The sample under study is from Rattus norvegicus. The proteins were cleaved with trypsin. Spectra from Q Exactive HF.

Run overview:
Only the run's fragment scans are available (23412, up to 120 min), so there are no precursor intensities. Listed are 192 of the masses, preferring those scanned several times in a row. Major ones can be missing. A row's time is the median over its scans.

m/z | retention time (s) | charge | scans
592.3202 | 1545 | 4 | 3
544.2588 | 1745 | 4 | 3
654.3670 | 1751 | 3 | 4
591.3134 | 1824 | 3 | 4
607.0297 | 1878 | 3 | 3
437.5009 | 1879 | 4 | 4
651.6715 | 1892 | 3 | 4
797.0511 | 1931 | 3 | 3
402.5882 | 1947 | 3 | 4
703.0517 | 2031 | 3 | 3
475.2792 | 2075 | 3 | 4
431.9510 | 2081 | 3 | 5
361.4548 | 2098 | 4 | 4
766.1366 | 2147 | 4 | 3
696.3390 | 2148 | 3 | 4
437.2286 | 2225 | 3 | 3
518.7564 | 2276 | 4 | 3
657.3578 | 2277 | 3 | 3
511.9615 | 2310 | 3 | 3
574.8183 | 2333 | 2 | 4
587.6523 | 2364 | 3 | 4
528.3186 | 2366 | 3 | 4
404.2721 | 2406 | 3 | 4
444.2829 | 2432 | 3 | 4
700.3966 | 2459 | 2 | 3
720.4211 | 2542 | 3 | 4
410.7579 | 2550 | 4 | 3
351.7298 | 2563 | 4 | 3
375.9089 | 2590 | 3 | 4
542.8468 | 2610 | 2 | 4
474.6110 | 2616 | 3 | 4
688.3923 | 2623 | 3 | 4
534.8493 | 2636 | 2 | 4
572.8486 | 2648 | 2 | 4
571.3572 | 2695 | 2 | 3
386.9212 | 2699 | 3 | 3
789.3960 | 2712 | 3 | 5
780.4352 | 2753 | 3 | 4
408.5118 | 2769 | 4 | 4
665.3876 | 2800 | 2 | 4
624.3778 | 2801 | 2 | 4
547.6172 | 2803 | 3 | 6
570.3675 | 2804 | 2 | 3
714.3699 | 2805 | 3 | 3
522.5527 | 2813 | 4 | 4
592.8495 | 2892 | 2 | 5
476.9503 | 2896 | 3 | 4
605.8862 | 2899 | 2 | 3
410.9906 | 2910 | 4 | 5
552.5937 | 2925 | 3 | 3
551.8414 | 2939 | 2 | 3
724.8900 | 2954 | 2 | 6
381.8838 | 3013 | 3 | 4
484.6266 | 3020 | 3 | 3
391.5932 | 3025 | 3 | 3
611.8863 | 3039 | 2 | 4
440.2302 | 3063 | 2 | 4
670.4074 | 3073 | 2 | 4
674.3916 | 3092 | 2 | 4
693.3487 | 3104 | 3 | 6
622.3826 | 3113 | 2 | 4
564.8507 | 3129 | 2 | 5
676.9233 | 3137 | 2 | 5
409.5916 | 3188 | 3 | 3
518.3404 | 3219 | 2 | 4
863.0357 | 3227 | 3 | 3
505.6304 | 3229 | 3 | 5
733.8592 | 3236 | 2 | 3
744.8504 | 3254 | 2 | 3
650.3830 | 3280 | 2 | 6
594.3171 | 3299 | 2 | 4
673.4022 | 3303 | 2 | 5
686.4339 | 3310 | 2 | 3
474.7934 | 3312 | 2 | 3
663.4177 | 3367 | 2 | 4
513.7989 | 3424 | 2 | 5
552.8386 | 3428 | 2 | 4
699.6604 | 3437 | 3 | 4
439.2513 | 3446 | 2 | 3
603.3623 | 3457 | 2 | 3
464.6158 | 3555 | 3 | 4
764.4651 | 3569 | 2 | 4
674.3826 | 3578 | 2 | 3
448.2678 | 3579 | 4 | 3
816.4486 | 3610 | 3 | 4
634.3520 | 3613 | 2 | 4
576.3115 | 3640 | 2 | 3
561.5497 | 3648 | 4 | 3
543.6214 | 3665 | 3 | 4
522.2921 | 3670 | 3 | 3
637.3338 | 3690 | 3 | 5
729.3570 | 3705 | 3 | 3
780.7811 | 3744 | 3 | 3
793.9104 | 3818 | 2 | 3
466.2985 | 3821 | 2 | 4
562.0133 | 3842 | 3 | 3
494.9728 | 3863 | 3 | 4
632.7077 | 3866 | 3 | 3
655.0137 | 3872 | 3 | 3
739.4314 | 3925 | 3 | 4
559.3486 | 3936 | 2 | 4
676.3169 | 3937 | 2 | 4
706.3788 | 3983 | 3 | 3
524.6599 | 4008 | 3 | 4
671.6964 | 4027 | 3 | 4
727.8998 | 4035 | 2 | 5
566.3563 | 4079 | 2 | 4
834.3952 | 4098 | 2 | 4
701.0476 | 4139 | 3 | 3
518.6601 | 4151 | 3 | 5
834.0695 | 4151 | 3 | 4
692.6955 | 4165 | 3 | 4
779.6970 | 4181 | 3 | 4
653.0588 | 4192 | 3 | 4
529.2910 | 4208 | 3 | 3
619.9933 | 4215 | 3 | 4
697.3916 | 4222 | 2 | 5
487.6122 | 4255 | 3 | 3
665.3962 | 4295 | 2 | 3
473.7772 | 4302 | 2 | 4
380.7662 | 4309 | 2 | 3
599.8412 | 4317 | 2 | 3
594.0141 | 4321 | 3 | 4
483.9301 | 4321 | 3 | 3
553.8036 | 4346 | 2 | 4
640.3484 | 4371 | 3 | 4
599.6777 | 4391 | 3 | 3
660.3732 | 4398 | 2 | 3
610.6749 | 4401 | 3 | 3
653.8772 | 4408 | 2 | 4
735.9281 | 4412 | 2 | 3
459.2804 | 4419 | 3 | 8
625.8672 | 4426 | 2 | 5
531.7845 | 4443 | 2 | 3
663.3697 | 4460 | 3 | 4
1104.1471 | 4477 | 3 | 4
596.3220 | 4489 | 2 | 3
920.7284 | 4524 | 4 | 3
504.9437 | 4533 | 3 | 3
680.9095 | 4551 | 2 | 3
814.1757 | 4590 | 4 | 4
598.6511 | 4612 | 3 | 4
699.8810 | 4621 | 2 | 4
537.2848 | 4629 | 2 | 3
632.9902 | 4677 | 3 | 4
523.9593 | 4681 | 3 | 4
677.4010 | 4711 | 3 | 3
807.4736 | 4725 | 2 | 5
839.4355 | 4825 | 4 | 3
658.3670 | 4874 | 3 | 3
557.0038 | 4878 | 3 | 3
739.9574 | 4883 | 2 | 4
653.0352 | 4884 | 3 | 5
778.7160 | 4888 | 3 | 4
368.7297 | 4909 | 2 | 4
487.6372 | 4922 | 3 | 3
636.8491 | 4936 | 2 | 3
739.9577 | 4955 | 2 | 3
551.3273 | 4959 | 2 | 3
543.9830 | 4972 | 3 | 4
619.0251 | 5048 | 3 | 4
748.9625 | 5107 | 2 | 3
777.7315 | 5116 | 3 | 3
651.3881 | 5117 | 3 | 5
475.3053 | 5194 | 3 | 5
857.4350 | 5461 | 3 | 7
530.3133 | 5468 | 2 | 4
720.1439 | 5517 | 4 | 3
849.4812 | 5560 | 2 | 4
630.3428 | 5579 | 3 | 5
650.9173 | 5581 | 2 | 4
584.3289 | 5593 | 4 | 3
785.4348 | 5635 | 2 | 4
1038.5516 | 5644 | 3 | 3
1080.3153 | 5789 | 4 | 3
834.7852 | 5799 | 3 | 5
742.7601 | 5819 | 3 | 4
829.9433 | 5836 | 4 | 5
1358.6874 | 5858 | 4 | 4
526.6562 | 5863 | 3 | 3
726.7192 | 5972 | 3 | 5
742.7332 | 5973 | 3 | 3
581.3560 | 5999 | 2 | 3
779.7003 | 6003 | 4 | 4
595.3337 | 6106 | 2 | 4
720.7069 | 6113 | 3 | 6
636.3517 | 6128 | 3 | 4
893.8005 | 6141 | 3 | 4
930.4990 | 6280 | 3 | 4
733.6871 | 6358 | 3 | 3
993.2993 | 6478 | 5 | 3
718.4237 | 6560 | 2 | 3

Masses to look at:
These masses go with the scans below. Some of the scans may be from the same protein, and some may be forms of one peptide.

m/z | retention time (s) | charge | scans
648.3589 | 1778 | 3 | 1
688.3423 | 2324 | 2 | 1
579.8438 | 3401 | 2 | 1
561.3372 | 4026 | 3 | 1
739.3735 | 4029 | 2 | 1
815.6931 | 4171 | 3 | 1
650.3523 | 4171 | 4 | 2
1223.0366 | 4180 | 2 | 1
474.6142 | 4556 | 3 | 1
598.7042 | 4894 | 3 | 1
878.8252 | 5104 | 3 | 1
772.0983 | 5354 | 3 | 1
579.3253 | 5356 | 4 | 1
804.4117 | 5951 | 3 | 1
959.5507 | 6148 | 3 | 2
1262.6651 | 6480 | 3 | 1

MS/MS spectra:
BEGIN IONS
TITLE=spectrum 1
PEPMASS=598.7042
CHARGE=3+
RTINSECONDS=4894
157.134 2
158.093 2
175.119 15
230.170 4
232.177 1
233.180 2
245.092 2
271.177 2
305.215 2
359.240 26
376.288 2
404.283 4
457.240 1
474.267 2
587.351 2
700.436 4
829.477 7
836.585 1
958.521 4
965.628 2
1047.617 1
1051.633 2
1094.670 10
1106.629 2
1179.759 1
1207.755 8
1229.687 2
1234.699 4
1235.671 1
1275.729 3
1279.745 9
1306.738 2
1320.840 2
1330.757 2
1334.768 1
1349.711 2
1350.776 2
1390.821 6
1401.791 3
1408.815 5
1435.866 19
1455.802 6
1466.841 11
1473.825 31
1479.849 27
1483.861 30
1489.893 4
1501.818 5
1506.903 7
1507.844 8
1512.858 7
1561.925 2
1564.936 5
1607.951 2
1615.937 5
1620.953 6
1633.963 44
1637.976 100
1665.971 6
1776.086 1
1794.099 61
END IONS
Proposed sequence: [TMTpro]-VK[TMTpro]EEIIDAIR
Est. probability: 99%
Other contenders: nothing close
Protein: Ena/VASP-like protein (Evl, O08719)
Ions assigned: 1794.099: prec, 359.240: y3, 1435.866: b7, 175.119: y1, 1094.670: b4, 1207.755: b5, 829.477: y7, 1506.903: b8, 1390.821: y9, 700.436: y6, 404.283: b1, 958.521: y8, 1320.840: b6, 965.628: b3, 305.215: tag ion, 474.267: y4, 158.093: y1-NH3, 376.288: a1, 587.351: y5, 271.177: y2-NH3, 836.585: b2, 1179.759: a5, 457.240: y4-NH3

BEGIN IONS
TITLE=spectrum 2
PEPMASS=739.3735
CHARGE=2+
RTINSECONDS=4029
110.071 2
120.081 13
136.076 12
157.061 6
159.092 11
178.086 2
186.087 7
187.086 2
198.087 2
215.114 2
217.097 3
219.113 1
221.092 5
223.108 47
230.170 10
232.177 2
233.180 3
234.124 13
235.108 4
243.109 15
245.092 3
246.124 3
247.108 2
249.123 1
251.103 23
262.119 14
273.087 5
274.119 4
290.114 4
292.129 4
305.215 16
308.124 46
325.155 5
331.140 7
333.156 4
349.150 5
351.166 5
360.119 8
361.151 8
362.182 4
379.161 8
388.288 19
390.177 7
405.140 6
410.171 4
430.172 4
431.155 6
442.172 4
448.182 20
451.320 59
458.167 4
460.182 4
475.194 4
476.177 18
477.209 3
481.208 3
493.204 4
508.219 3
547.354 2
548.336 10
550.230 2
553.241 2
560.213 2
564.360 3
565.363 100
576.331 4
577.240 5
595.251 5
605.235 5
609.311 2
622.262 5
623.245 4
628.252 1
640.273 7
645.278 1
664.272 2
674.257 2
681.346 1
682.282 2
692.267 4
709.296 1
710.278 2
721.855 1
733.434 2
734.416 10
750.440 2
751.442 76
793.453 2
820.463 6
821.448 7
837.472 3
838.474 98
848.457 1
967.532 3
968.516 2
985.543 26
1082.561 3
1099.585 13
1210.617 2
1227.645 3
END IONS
Proposed sequence: SYGANFSWNK[TMTpro]
Est. probability: 99%
Other contenders: nothing close
Protein: NADH dehydrogenase [ubiquinone] iron-sulfur protein 4, mitochondrial (Ndufs4, Q5XIF3)
Ions assigned: 565.363: y2, 838.474: y4, 751.442: y3, 451.320: y1, 223.108: a2, 308.124: b3, 985.543: y5, 251.103: b2, 476.177: b5-NH3, 305.215: tag ion, 243.109: internal-GAN, 262.119: internal-NF, 120.081: immonium F, 234.124: internal-NF-CO, 1099.585: y6, 136.076: immonium Y, 159.092: immonium W, 548.336: y2-NH3, 734.416: y3-NH3, 379.161: b4, 361.151: b4-H2O, 390.177: internal-GANF, 821.448: y4-NH3, 640.273: b6, 331.140: internal-NFS-H2O, 186.087: internal-AN, 820.463: y4-H2O, 221.092: internal-YG, 351.166: a4, 349.150: internal-NFS, 622.262: b6-H2O, 292.129: internal-YGA, 493.204: b5, 475.194: b5-H2O, 333.156: internal-ANF, 274.119: internal-SW, 623.245: b6-NH3, 235.108: internal-FS, 290.114: b3-H2O, 1082.561: y6-NH3, 246.124: internal-SW-CO, 1227.645: y8, 217.097: internal-FS-H2O, 967.532: y5-H2O, 968.516: y5-NH3, 710.278: b7-NH3, 547.354: y2-H2O, 1210.617: y8-NH3, 733.434: y3-H2O, 709.296: b7-H2O

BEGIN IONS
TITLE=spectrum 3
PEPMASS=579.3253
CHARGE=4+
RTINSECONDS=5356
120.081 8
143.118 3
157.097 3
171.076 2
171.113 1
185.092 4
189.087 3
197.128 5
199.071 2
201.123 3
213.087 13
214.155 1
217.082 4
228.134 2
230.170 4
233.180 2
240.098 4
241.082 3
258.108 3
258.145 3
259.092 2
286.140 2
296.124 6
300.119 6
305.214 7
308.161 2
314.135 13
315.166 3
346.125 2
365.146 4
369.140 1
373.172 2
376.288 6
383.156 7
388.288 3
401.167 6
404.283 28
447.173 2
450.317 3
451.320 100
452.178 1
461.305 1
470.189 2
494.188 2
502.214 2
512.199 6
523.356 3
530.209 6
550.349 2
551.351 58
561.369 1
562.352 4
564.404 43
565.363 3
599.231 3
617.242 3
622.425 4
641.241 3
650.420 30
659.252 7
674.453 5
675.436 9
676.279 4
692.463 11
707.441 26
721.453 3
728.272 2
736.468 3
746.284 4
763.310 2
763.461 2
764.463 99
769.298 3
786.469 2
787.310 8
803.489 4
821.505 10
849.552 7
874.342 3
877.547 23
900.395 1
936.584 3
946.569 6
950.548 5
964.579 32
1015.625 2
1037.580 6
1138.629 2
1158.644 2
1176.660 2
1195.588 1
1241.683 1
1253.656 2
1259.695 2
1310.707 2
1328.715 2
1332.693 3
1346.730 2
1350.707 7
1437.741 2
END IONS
Proposed sequence: [TMTpro]-VFVGGLSPDTSEEQIK[TMTpro]
Est. probability: 99%
Other contenders: nothing close
Protein: Heterogeneous nuclear ribonucleoprotein D-like (Hnrnpdl, Q3SWU3)
Ions assigned: 451.320: y1, 764.463: b5, 551.351: b2, 564.404: y2, 964.579: b7, 650.420: b3, 404.283: b1, 707.441: b4, 877.547: b6, 314.135: internal-PDT, 213.087: internal-PD, 692.463: y3, 821.505: y4, 675.436: y3-NH3, 120.081: immonium F, 659.252: internal-PDTSEE, 1350.707: y9, 849.552: a6, 305.214: tag ion, 530.209: internal-PDTSE, 946.569: b7-H2O, 401.167: internal-SPDT, 376.288: a1, 1037.580: y6, 300.119: internal-SPD, 296.124: internal-PDT-H2O, 674.453: y3-H2O, 950.548: y5, 217.082: internal-DT, 185.092: internal-SP, 240.098: internal-EQ-H2O, 803.489: y4-H2O, 622.425: a3, 315.166: internal-GGLS, 523.356: a2, 201.123: internal-LS, 936.584: a7, 1332.693: y9-H2O, 736.468: a5, 258.108: internal-EQ, 157.097: internal-VG, 143.118: internal-GL-CO, 189.087: internal-TS, 241.082: internal-EE-H2O, 258.145: internal-GLS, 1138.629: y7, 1158.644: b9-H2O, 259.092: internal-EE, 171.076: internal-TS-H2O, 1259.695: b10-H2O, 1176.660: b9, 199.071: internal-DT-H2O, 346.125: internal-SEE, 1346.730: b11-H2O, 1253.656: y8, 1437.741: y10, 447.173: internal-TSEE, 228.134: internal-GGL, 171.113: internal-GL

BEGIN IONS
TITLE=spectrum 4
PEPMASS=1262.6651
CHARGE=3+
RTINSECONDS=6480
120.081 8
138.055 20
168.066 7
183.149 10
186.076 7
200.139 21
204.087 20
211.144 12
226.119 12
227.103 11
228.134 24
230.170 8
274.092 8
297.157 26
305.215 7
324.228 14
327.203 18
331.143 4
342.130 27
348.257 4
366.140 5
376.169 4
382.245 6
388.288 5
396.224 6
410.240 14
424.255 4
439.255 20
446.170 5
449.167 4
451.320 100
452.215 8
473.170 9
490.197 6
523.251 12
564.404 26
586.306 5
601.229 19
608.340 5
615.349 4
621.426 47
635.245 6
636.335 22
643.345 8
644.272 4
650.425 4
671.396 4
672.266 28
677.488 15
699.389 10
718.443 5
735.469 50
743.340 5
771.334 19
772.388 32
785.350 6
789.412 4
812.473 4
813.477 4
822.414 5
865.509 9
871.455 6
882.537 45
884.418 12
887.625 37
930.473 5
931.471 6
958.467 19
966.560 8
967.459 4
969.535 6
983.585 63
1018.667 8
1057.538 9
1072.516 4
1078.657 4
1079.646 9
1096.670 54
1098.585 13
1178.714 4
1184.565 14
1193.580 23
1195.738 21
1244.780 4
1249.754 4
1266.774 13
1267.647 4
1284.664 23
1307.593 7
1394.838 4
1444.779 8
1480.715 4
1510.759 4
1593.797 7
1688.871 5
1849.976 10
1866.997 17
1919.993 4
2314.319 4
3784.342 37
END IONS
Proposed sequence: NIVPIIDGFEWPEPQALPEDMQAVLTFNGIK[TMTpro]
Est. probability: 99%
Other contenders: nothing close
Protein: NAD(+) hydrolase SARM1 (Sarm1, D3ZUM2)
Ions assigned: 451.320: y1, 983.585: y6, 1096.670: y7, 735.469: y4, 621.426: y3, 882.537: y5, 672.266: internal-PEDMQA, 342.130: internal-PED, 297.157: internal-PQA, 564.404: y2, 228.134: b2, 1284.664: b11, 636.335: internal-PEPQAL, 1195.738: y8, 200.139: a2, 439.255: internal-PIID, 601.229: internal-PEDMQ, 327.203: b3, 1866.997: y14, 324.228: internal-PII, 410.240: internal-PQAL, 1266.774: y9, 1098.585: b10, 211.144: internal-PI, 226.119: internal-PQ, 523.251: internal-PEPQA, 227.103: internal-PE, 1849.976: y14-NH3, 183.149: internal-PI-CO, 473.170: internal-PEDM, 1079.646: y7-NH3, 865.509: y5-NH3, 966.560: y6-NH3, 452.215: internal-PEPQ, 643.345: internal-PIIDGF, 120.081: immonium F, 305.215: tag ion, 969.535: b9, 718.443: y4-NH3, 446.170: internal-DMQA, 1267.647: b11-NH3, 1510.759: b13, 1078.657: y7-H2O, 449.167: internal-DGFE, 1178.714: y8-NH3, 650.425: b6, 1249.754: y9-NH3, 424.255: b4, 331.143: internal-MQA, 1394.838: y10, 1919.993: b17

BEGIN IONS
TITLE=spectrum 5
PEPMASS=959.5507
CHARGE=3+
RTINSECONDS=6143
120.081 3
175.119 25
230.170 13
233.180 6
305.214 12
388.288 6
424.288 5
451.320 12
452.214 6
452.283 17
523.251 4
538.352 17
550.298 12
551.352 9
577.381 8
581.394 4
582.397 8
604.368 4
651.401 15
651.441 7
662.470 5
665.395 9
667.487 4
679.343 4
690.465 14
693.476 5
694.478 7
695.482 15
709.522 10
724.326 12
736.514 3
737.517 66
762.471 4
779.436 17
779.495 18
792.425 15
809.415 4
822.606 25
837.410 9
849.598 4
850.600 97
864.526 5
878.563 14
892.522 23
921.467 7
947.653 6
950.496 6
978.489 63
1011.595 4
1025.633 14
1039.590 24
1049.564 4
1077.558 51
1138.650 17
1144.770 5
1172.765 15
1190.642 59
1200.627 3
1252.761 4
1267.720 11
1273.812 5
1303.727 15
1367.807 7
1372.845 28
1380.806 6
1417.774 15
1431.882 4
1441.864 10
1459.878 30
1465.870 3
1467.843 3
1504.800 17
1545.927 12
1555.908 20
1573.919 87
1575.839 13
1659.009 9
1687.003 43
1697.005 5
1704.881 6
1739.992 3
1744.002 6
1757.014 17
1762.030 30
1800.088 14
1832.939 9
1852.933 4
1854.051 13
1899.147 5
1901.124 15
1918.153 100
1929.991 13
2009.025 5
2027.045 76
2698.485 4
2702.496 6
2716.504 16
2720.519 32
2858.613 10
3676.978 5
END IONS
Proposed sequence: [TMTpro]-K[TMTpro]IPPGAEASNILVGELEFLDR
Est. probability: 99%
Other contenders: nothing close
Protein: Sodium-driven chloride bicarbonate exchanger (Slc4a10, Q80ZA5)
Ions assigned: 850.600: b2, 1573.919: b10, 2027.045: y19, 737.517: b1, 978.489: y8, 1190.642: y10, 1077.558: y9, 1687.003: b11, 1459.878: b9, 1372.845: b8, 175.119: y1, 822.606: a2, 1555.908: b10-H2O, 1504.800: y13, 1303.727: y11, 651.401: b7(2+), 792.425: y6, 1417.774: y12, 1172.765: b6, 1800.088: b12, 1575.839: y14, 1929.991: y18, 550.298: y4, 1545.927: a10, 305.214: tag ion, 709.522: a1, 1441.864: b9-H2O, 1832.939: y17, 1659.009: a11, 921.467: y7, 1704.881: y15, 947.653: b3, 452.214: internal-PPGAE, 2009.025: y19-H2O, 1899.147: b13, 1144.770: a6, 679.343: y5, 523.251: internal-PPGAEA, 1431.882: a9, 120.081: immonium F

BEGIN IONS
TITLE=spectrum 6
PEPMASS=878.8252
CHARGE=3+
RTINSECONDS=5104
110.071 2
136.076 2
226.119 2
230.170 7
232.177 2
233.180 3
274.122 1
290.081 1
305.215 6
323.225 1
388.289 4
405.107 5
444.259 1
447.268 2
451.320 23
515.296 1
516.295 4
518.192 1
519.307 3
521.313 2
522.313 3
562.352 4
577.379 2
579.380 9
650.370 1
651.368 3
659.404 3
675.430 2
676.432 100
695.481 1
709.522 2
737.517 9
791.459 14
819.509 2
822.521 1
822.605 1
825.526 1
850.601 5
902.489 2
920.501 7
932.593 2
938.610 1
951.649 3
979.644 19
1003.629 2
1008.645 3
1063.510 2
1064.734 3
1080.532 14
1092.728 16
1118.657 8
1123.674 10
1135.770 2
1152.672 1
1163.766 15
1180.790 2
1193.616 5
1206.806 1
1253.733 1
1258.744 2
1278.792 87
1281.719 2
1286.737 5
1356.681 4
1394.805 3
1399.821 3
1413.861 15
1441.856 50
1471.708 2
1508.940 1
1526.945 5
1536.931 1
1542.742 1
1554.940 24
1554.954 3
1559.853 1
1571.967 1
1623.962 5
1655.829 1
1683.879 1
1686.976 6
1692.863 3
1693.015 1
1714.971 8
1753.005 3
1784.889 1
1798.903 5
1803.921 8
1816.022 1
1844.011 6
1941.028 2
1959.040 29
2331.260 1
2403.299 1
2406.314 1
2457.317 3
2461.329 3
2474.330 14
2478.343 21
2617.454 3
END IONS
Proposed sequence: [TMTpro]-K[TMTpro]LELADYLC[Carbamidomethyl]EDPQK[TMTpro]
Est. probability: 99%
Other contenders: nothing close
Protein: Inverted formin 2 (Inf2, A0ABK0LVR6)
Ions assigned: 676.432: y3, 1278.792: b6, 1441.856: b7, 1959.040: b11, 1554.940: b8, 451.320: y1, 979.644: b3, 1092.728: b4, 1413.861: a7, 1163.766: b5, 791.459: y4, 1080.532: y6, 737.517: b1, 579.380: y2, 1714.971: b9, 920.501: y5, 1844.011: b10, 1686.976: a9, 305.215: tag ion, 850.601: b2, 1526.945: a8, 1193.616: y7, 405.107: internal-C[Carbamidomethyl]ED, 1356.681: y8, 562.352: y2-NH3, 659.404: y3-NH3, 1064.734: a4, 951.649: a3, 902.489: y5-H2O, 1941.028: b11-H2O, 1135.770: a5, 1471.708: y9, 226.119: internal-PQ, 136.076: immonium Y, 709.522: a1, 1063.510: y6-NH3, 290.081: internal-C[Carbamidomethyl]E, 1542.742: y10, 1655.829: y11, 1536.931: b8-H2O, 822.605: a2, 518.192: internal-LC[Carbamidomethyl]ED, 274.122: internal-LC[Carbamidomethyl], 1816.022: a10

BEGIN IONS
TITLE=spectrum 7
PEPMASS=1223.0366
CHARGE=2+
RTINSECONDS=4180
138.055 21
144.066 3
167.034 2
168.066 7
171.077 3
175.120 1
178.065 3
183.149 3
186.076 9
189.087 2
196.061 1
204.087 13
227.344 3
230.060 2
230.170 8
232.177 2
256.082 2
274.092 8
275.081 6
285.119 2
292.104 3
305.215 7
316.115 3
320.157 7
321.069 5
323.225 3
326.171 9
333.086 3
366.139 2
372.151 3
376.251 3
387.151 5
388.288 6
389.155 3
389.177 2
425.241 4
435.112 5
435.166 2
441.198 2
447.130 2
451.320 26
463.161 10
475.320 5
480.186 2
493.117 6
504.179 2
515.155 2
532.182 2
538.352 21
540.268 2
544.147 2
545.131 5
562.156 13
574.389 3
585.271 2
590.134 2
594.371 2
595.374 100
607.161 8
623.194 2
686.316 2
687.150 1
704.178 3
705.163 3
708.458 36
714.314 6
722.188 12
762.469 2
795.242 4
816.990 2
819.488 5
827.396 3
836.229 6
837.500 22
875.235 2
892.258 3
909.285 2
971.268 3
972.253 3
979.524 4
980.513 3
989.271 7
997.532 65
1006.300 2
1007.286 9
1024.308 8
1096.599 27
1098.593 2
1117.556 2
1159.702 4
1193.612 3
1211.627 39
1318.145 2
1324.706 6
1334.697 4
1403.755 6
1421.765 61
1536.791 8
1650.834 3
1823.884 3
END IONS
Proposed sequence: STNC[Carbamidomethyl]C[Carbamidomethyl]GDNDPIDVC[Carbamidomethyl]EIGSK[TMTpro]
Est. probability: 99%
Other contenders: nothing close
Protein: inorganic diphosphatase (Ppa2, D4A830)
Ions assigned: 595.374: y3, 997.532: y6, 1421.765: y10, 1211.627: y8, 708.458: y4, 1096.599: y7, 451.320: y1, 837.500: y5, 538.352: y2, 463.161: b4, 326.171: internal-DPI, 1007.286: b9-NH3, 1536.791: y11, 1024.308: b9, 305.215: tag ion, 1403.755: y10-H2O, 275.081: internal-NC[Carbamidomethyl], 714.314: internal-PIDVC[Carbamidomethyl]E, 1324.706: y9, 493.117: internal-C[Carbamidomethyl]C[Carbamidomethyl]GD, 435.112: internal-NC[Carbamidomethyl]C[Carbamidomethyl], 321.069: internal-C[Carbamidomethyl]C[Carbamidomethyl], 819.488: y5-H2O, 795.242: b7, 425.241: internal-PIDV, 979.524: y6-H2O, 1193.612: y8-H2O, 1650.834: y12, 333.086: internal-C[Carbamidomethyl]GD, 171.077: b2-H2O, 892.258: b8-NH3, 980.513: y6-NH3, 285.119: b3-H2O, 447.130: internal-C[Carbamidomethyl]GDN, 189.087: b2, 441.198: internal-DPID, 623.194: b5, 435.166: a4, 1006.300: b9-H2O, 504.179: internal-DVC[Carbamidomethyl]E, 585.271: internal-PIDVC[Carbamidomethyl], 909.285: b8

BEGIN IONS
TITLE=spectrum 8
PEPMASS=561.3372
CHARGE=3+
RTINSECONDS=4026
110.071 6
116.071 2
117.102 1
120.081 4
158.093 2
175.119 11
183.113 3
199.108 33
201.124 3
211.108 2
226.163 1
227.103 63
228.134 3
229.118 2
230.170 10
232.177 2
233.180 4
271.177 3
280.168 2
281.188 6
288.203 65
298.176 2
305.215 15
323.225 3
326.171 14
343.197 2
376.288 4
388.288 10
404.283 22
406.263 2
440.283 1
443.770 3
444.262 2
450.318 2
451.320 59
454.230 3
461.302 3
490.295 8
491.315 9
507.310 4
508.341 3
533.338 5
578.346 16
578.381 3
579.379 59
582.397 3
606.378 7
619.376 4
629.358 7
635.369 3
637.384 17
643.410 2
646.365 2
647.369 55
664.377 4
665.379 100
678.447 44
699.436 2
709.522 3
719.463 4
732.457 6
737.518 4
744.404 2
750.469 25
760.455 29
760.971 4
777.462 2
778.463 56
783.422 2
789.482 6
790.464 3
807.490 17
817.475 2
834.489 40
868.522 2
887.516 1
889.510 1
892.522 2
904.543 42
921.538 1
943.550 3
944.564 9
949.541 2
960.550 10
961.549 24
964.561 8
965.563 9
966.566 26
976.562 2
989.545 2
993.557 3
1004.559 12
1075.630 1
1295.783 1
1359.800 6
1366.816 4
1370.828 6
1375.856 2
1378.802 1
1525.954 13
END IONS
Proposed sequence: [TMTpro]-VSSSIPEVQK[TMTpro]
Est. probability: 99%
Other contenders: nothing close
Protein: Inverted formin 2 (Inf2, A0ABK0LVR6)
Ions assigned: 665.379: b4, 227.103: internal-PE, 451.320: y1, 579.379: y2, 778.463: b5, 647.369: b4-H2O, 678.447: y3, 904.543: y5, 199.108: internal-PE-CO, 760.455: b5-H2O, 750.469: a5, 404.283: b1, 637.384: a4, 807.490: y4, 578.346: b3, 305.215: tag ion, 326.171: internal-PEV, 1004.559: b7, 491.315: b2, 789.482: y4-H2O, 376.288: a1, 201.124: internal-SI, 443.770: y5-H2O(2+), 454.230: internal-PEVQ, 228.134: internal-VQ, 790.464: y4-NH3, 183.113: internal-SI-H2O, 211.108: internal-EV-H2O, 298.176: internal-SIP, 229.118: internal-EV, 444.262: y5-NH3(2+), 976.562: a7, 280.168: internal-SIP-H2O, 887.516: y5-NH3, 226.163: y1(2+)

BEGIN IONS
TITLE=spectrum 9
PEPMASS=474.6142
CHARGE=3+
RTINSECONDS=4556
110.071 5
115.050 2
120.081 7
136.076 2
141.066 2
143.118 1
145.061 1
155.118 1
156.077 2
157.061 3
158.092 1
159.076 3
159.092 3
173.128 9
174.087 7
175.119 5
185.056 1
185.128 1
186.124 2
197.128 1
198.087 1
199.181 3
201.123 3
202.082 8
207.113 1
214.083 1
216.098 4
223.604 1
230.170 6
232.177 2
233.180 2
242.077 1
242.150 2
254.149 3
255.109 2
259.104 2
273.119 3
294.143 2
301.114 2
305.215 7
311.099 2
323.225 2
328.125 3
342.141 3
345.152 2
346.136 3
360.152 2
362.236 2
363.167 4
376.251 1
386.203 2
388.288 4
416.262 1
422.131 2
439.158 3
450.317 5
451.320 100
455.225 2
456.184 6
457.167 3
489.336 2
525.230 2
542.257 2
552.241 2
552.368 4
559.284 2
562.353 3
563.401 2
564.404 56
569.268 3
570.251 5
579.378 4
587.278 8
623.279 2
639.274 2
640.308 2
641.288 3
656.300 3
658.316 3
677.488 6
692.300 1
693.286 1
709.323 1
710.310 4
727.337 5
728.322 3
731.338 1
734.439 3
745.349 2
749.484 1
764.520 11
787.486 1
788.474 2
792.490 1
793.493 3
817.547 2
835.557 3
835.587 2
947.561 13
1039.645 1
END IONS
Proposed sequence: NSGSQLASLLK[TMTpro]
Est. probability: 99%
Other contenders: nothing close
Protein: NAD(+) hydrolase SARM1 (Sarm1, D3ZUM2)
Ions assigned: 451.320: y1, 564.404: y2, 764.520: y4, 173.128: internal-SL-CO, 587.278: b6, 202.082: b2, 305.215: tag ion, 174.087: a2, 456.184: b5-H2O, 677.488: y3, 570.251: b6-NH3, 727.337: b8-H2O, 216.098: internal-SQ, 569.268: b6-H2O, 201.123: internal-SL, 346.136: b4, 641.288: b7-NH3, 835.557: y5, 328.125: b4-H2O, 457.167: b5-NH3, 728.322: b8-NH3, 658.316: b7, 273.119: internal-GSQ, 159.076: internal-AS, 559.284: a6, 259.104: b3, 141.066: internal-AS-H2O, 745.349: b8, 360.152: internal-SGSQ, 242.150: internal-QL, 817.547: y5-H2O, 255.109: internal-GSQ-H2O, 386.203: internal-GSQL, 640.308: b7-H2O, 198.087: internal-SQ-H2O, 145.061: internal-SG, 242.077: b3-NH3, 185.056: b2-NH3, 185.128: internal-LA

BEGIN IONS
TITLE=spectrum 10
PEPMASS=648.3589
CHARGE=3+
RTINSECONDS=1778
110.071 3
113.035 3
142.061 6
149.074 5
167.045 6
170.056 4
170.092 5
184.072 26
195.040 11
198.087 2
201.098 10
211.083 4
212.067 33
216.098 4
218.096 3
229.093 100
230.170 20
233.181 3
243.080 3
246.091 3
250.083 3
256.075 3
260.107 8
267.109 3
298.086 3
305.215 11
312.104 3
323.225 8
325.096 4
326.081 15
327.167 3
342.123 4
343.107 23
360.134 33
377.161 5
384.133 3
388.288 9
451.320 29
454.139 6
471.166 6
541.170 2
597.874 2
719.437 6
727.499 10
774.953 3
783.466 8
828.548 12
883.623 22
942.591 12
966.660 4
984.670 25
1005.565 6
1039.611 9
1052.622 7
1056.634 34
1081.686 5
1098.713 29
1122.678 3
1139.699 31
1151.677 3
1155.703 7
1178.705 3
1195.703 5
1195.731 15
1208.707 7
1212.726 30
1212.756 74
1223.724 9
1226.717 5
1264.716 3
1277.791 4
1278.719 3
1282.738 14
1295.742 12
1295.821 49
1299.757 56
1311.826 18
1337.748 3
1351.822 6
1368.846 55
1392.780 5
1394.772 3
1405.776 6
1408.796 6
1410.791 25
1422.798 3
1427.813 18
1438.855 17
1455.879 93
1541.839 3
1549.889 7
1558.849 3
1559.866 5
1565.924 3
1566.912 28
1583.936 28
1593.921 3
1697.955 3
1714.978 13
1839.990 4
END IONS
Proposed sequence: NNMQSGVNNTK[TMTpro]K[TMTpro]
Est. probability: 99%
Other contenders: nothing close
Protein: NADH dehydrogenase [ubiquinone] iron-sulfur protein 4, mitochondrial (Ndufs4, Q5XIF3)
Ions assigned: 229.093: b2, 1455.879: y8, 1212.756: y5, 1368.846: y7, 212.067: b2-NH3, 360.134: b3, 451.320: y1, 1098.713: y4, 1583.936: y9, 1566.912: y9-NH3, 984.670: y3, 343.107: b3-NH3, 883.623: y2, 1311.826: y6, 1438.855: y8-NH3, 1195.731: y5-NH3, 1714.978: y10, 305.215: tag ion, 201.098: a2, 783.466: y9-H2O(2+), 260.107: internal-MQ, 719.437: y8-H2O(2+), 1351.822: y7-NH3, 471.166: b4-NH3, 1081.686: y4-NH3, 216.098: internal-QS, 966.660: y3-H2O, 211.083: b2-H2O, 342.123: b3-H2O, 218.096: internal-NM-CO, 1697.955: y10-NH3, 246.091: internal-NM, 1565.924: y9-H2O, 597.874: y5-H2O(2+), 198.087: internal-QS-H2O

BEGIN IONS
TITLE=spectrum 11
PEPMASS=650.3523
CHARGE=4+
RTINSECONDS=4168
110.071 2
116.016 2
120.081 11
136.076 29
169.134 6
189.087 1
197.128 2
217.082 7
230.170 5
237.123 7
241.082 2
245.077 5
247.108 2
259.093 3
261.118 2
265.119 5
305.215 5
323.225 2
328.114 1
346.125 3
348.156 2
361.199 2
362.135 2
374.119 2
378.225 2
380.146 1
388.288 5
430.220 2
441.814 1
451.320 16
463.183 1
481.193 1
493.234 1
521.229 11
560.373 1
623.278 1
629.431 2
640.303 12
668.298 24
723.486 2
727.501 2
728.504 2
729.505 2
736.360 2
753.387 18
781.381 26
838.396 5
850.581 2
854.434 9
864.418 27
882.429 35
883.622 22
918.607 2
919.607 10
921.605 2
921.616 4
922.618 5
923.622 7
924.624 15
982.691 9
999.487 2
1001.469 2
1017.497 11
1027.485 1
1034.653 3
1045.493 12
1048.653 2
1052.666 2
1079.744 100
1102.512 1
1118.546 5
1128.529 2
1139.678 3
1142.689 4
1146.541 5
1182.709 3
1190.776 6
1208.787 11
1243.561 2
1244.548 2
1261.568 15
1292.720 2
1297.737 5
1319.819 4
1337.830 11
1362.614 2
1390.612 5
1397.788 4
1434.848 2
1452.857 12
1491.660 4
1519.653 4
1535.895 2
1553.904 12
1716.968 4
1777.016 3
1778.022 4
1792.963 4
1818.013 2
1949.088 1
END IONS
Proposed sequence: RGFC[Carbamidomethyl]FITYTDEEPVK[TMTpro]K[TMTpro]
Est. probability: 99%
Other contenders: nothing close
Protein: Heterogeneous nuclear ribonucleoprotein D-like (Hnrnpdl, Q3SWU3)
Ions assigned: 1079.744: y4, 882.429: b7, 136.076: immonium Y, 864.418: b7-H2O, 781.381: b6, 668.298: b5, 883.622: y2, 753.387: a6, 451.320: y1, 1261.568: b10, 640.303: a5, 1045.493: b8, 1553.904: y8, 1452.857: y7, 521.229: b4, 120.081: immonium F, 1208.787: y5, 1017.497: a8, 1337.830: y6, 982.691: y3, 854.434: a7, 237.123: internal-TY-CO, 217.082: internal-TD, 169.134: internal-PV-CO, 1190.776: y5-H2O, 1390.612: b11, 1146.541: b9, 305.215: tag ion, 1118.546: a9, 265.119: internal-TY, 245.077: internal-DE, 1491.660: a12, 1319.819: y6-H2O, 1716.968: y9, 1519.653: b12, 346.125: internal-TDE, 259.093: internal-EE, 241.082: internal-EE-H2O, 629.431: internal-PVK[TMTpro], 197.128: internal-PV, 362.135: internal-YTD-H2O, 1535.895: y8-H2O, 374.119: internal-DEE, 1362.614: a11, 1434.848: y7-H2O, 1243.561: b10-H2O, 1818.013: y10, 247.108: internal-TY-H2O, 1244.548: b10-NH3, 261.118: b4(2+), 1128.529: b9-H2O, 361.199: b3, 328.114: internal-TDE-H2O, 380.146: internal-YTD, 189.087: internal-TD-CO, 1027.485: b8-H2O, 493.234: a4, 481.193: internal-TYTD

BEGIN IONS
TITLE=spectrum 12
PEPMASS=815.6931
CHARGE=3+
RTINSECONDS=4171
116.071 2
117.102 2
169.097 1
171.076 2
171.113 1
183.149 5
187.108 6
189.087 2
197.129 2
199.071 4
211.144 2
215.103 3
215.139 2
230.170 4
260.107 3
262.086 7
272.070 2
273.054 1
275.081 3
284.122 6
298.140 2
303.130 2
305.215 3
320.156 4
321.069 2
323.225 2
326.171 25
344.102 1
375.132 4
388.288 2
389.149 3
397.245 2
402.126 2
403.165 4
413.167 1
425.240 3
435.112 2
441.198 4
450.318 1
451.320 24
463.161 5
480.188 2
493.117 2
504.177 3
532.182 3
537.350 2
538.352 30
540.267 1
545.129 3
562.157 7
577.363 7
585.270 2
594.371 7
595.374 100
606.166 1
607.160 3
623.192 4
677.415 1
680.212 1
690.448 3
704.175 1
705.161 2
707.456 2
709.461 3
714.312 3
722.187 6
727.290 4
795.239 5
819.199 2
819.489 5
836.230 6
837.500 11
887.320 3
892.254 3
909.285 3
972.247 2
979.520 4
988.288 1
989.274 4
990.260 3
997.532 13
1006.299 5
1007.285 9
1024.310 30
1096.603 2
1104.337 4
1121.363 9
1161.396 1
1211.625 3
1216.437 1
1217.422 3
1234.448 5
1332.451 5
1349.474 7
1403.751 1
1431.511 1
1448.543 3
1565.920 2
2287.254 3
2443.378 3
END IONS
The same neutral mass as scan 7, at another charge and at about the same time. Recurring here: scan 7's b9, y1, y2, y3, y5, y6, y7 and y8.
Proposed sequence: STNC[Carbamidomethyl]C[Carbamidomethyl]GDNDPIDVC[Carbamidomethyl]EIGSK[TMTpro]
Est. probability: 99%
Other contenders: nothing close
Protein: inorganic diphosphatase (Ppa2, D4A830)
Ions assigned: 595.374: y3, 538.352: y2, 1024.310: b9, 326.171: internal-DPI, 451.320: y1, 997.532: y6, 837.500: y5, 1121.363: b10, 1007.285: b9-NH3, 577.363: y3-H2O, 1349.474: b12, 187.108: internal-DV-CO, 1006.299: b9-H2O, 183.149: internal-PI-CO, 463.161: b4, 795.239: b7, 819.489: y5-H2O, 1332.451: b12-NH3, 1234.448: b11, 623.192: b5, 979.520: y6-H2O, 375.132: internal-DVC[Carbamidomethyl], 441.198: internal-DPID, 403.165: internal-C[Carbamidomethyl]EI, 1104.337: b10-NH3, 1211.625: y8, 305.215: tag ion, 425.240: internal-PIDV, 909.285: b8, 260.107: internal-VC[Carbamidomethyl], 714.312: internal-PIDVC[Carbamidomethyl]E, 690.448: y4-H2O, 389.149: internal-VC[Carbamidomethyl]E, 1448.543: b13, 1217.422: b11-NH3, 892.254: b8-NH3, 504.177: internal-DVC[Carbamidomethyl]E, 215.103: internal-DV, 275.081: internal-NC[Carbamidomethyl], 171.076: b2-H2O, 493.117: internal-C[Carbamidomethyl]C[Carbamidomethyl]GD, 303.130: b3, 585.270: internal-PIDVC[Carbamidomethyl], 211.144: internal-PI, 1096.603: y7, 321.069: internal-C[Carbamidomethyl]C[Carbamidomethyl], 189.087: b2, 435.112: internal-NC[Carbamidomethyl]C[Carbamidomethyl], 402.126: internal-GDND, 680.212: b6, 1216.437: b11-H2O, 606.166: b5-NH3, 171.113: internal-IG, 1431.511: b13-NH3, 1403.751: y10-H2O

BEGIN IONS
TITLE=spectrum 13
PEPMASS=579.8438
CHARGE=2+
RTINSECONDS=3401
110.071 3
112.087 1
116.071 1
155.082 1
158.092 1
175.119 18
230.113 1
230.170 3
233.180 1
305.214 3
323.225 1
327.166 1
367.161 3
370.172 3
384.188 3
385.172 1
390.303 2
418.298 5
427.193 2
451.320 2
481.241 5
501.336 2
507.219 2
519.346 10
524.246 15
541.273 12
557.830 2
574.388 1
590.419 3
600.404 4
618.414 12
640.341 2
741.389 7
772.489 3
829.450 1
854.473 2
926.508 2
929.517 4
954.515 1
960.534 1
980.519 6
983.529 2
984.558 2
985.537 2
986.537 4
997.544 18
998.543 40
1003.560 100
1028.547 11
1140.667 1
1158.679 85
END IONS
Proposed sequence: [TMTpro]-LTVPGPDR
Est. probability: 99%
Other contenders: nothing close
Protein: NAD(+) hydrolase SARM1 (Sarm1, D3ZUM2)
Ions assigned: 1158.679: prec, 175.119: y1, 524.246: y5-NH3, 541.273: y5, 618.414: b3, 519.346: b2, 741.389: y7, 418.298: b1, 600.404: b3-H2O, 367.161: internal-PGPD, 370.172: y3-NH3, 772.489: b5, 305.214: tag ion, 590.419: a3, 640.341: y6, 390.303: a1, 501.336: b2-H2O, 427.193: y4-NH3, 112.087: immonium R-NH3, 158.092: y1-NH3

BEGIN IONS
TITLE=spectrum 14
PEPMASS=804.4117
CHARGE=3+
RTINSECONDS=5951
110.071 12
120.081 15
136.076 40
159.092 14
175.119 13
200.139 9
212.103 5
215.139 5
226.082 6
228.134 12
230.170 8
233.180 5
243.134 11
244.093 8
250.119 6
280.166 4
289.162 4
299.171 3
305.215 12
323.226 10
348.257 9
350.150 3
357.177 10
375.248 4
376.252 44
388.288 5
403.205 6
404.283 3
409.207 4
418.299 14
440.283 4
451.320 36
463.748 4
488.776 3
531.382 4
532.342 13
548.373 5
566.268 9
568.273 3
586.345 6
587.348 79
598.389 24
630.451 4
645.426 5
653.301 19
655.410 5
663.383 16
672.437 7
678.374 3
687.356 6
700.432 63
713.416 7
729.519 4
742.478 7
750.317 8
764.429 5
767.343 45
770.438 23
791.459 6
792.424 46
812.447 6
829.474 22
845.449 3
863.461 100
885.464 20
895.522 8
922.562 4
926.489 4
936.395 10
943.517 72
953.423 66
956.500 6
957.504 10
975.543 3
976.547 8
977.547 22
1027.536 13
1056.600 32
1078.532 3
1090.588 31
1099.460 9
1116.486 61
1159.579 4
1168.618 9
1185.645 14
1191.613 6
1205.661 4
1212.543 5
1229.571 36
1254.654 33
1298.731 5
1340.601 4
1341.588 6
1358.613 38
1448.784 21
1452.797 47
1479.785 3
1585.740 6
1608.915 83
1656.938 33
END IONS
Proposed sequence: [TMTpro]-LNMEAINYMAADGDFK[TMTpro]
Est. probability: 99%
Other contenders: nothing close
Protein: Galectin-1 (Lgals1, P11762)
Ions assigned: 863.461: b5, 792.424: b4, 136.076: immonium Y, 451.320: y1, 1090.588: b7, 598.389: y2, 770.438: y4, 885.464: y5, 663.383: b3, 120.081: immonium F, 418.299: b1, 1027.536: y7, 532.342: b2, 305.215: tag ion, 976.547: b6, 244.093: internal-ADG, 713.416: y3, 956.500: y6, 764.429: a4, 845.449: b5-H2O, 299.171: internal-AIN

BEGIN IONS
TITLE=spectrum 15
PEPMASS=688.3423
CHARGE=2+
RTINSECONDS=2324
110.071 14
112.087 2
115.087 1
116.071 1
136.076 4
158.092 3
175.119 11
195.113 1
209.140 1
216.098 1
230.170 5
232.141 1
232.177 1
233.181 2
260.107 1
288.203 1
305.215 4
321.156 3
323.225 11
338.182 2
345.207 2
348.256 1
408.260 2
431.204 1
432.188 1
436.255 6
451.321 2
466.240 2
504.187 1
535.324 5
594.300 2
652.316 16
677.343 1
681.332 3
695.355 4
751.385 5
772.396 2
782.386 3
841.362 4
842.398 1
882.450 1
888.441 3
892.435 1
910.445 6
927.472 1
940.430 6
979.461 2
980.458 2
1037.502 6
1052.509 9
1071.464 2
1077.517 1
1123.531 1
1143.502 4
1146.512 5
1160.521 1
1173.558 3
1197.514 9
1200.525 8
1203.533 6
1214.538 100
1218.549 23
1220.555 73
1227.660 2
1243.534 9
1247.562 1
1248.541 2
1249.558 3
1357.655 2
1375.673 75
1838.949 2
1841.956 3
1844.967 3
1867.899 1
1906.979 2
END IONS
Proposed sequence: [TMTpro]-MVC[Carbamidomethyl]SQQYR
Est. probability: 90%
Other contenders: nothing close
Protein: Inverted formin 2 (Inf2, A0ABK0LVR6)
Ions assigned: 1375.673: prec, 175.119: y1, 940.430: y7, 436.255: b1, 910.445: b5, 535.324: b2, 695.355: b3, 841.362: y6, 305.215: tag ion, 136.076: immonium Y, 782.386: b4, 158.092: y1-NH3, 321.156: y2-NH3, 681.332: y5, 408.260: a1, 338.182: y2, 594.300: y4, 112.087: immonium R-NH3, 466.240: y3, 882.450: a5, 892.435: b5-H2O, 677.343: b3-H2O

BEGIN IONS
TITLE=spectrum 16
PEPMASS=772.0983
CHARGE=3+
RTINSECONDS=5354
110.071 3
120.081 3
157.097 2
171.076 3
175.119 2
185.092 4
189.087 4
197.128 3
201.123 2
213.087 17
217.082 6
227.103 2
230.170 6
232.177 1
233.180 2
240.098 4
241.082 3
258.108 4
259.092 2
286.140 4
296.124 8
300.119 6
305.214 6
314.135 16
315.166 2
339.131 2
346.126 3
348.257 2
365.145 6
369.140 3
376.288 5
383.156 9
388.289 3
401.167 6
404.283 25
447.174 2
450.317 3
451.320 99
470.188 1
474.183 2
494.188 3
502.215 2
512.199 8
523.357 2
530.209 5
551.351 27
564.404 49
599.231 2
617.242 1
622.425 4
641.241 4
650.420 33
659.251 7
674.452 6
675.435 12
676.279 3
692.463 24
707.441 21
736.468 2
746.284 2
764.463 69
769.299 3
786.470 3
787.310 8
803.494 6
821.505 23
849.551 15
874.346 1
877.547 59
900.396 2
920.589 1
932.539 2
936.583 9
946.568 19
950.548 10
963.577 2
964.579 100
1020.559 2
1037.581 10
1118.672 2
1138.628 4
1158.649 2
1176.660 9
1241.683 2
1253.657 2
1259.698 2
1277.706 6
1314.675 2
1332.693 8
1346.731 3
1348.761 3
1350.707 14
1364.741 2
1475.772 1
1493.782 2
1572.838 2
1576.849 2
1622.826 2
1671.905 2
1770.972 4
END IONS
Same neutral mass as scan 3, in a different charge state and at about the same time. Shared peaks include scan 3's y2, y3, y4, y5, y6, y7, y8 and y9.
Proposed sequence: [TMTpro]-VFVGGLSPDTSEEQIK[TMTpro]
Est. probability: 99%
Other contenders: nothing close
Protein: Heterogeneous nuclear ribonucleoprotein D-like (Hnrnpdl, Q3SWU3)
Ions assigned: 964.579: b7, 451.320: y1, 764.463: b5, 877.547: b6, 564.404: y2, 650.420: b3, 551.351: b2, 404.283: b1, 692.463: y3, 821.505: y4, 707.441: b4, 946.568: b7-H2O, 213.087: internal-PD, 314.135: internal-PDT, 849.551: a6, 1350.707: y9, 675.435: y3-NH3, 1037.581: y6, 950.548: y5, 936.583: a7, 1176.660: b9, 296.124: internal-PDT-H2O, 1332.693: y9-H2O, 659.251: internal-PDTSEE, 1277.706: b10, 305.214: tag ion, 803.494: y4-H2O, 674.452: y3-H2O, 300.119: internal-SPD, 401.167: internal-SPDT, 217.082: internal-DT, 530.209: internal-PDTSE, 376.288: a1, 1138.628: y7, 185.092: internal-SP, 240.098: internal-EQ-H2O, 258.108: internal-EQ, 622.425: a3, 189.087: internal-TS, 346.126: internal-SEE, 241.082: internal-EE-H2O, 1346.731: b11-H2O, 171.076: internal-TS-H2O, 120.081: immonium F, 932.539: y5-H2O, 1253.657: y8, 259.092: internal-EE, 523.357: a2, 1622.826: b13, 1158.649: b9-H2O, 315.166: internal-GGLS, 1259.698: b10-H2O, 1493.782: b12, 157.097: internal-VG, 201.123: internal-LS, 1020.559: y6-NH3, 736.468: a5, 447.174: internal-TSEE, 474.183: internal-SEEQ, 1364.741: b11, 1475.772: b12-H2O

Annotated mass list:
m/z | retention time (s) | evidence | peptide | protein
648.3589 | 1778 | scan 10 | NNMQSGVNNTK[TMTpro]K[TMTpro] | Ndufs4
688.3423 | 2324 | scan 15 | [TMTpro]-MVC[Carbamidomethyl]SQQYR | Inf2
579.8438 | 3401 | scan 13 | [TMTpro]-LTVPGPDR | Sarm1
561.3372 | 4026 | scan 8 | [TMTpro]-VSSSIPEVQK[TMTpro] | Inf2
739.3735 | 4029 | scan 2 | SYGANFSWNK[TMTpro] | Ndufs4
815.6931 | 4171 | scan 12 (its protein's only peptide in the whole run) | STNC[Carbamidomethyl]C[Carbamidomethyl]GDNDPIDVC[Carbamidomethyl]EIGSK[TMTpro] | Ppa2 (rests on one peptide)
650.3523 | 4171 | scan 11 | RGFC[Carbamidomethyl]FITYTDEEPVK[TMTpro]K[TMTpro] | Hnrnpdl
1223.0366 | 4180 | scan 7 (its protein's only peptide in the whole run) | STNC[Carbamidomethyl]C[Carbamidomethyl]GDNDPIDVC[Carbamidomethyl]EIGSK[TMTpro] | Ppa2 (rests on one peptide)
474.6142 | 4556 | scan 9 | NSGSQLASLLK[TMTpro] | Sarm1
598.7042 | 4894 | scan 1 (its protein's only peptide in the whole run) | [TMTpro]-VK[TMTpro]EEIIDAIR | Evl (rests on one peptide)
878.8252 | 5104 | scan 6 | [TMTpro]-K[TMTpro]LELADYLC[Carbamidomethyl]EDPQK[TMTpro] | Inf2
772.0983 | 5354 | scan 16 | [TMTpro]-VFVGGLSPDTSEEQIK[TMTpro] | Hnrnpdl
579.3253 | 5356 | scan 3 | [TMTpro]-VFVGGLSPDTSEEQIK[TMTpro] | Hnrnpdl
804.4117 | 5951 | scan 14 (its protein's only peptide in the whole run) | [TMTpro]-LNMEAINYMAADGDFK[TMTpro] | Lgals1 (rests on one peptide)
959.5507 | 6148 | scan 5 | [TMTpro]-K[TMTpro]IPPGAEASNILVGELEFLDR | Slc4a10
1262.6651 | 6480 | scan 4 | NIVPIIDGFEWPEPQALPEDMQAVLTFNGIK[TMTpro] | Sarm1

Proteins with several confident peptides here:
- Scans 2 and 10: 2 peptides of NADH dehydrogenase [ubiquinone] iron-sulfur protein 4, mitochondrial (Ndufs4, Q5XIF3). These scans cover residues 85-96 and 159-168 of its 175 residues.
- Scans 3, 11 and 16: 2 peptides of Heterogeneous nuclear ribonucleoprotein D-like (Hnrnpdl, Q3SWU3). These scans cover residues 138-153 and 177-192 of its 322 residues.
- Scans 4, 9 and 13: 3 peptides of NAD(+) hydrolase SARM1 (Sarm1, D3ZUM2). These scans cover residues 28-35, 571-581 and 652-682 of its 724 residues.
- Scans 6, 8 and 15: 3 peptides of Inverted formin 2 (Inf2, A0ABK0LVR6). These scans cover residues 195-202, 901-910 and 937-950 of its 1286 residues.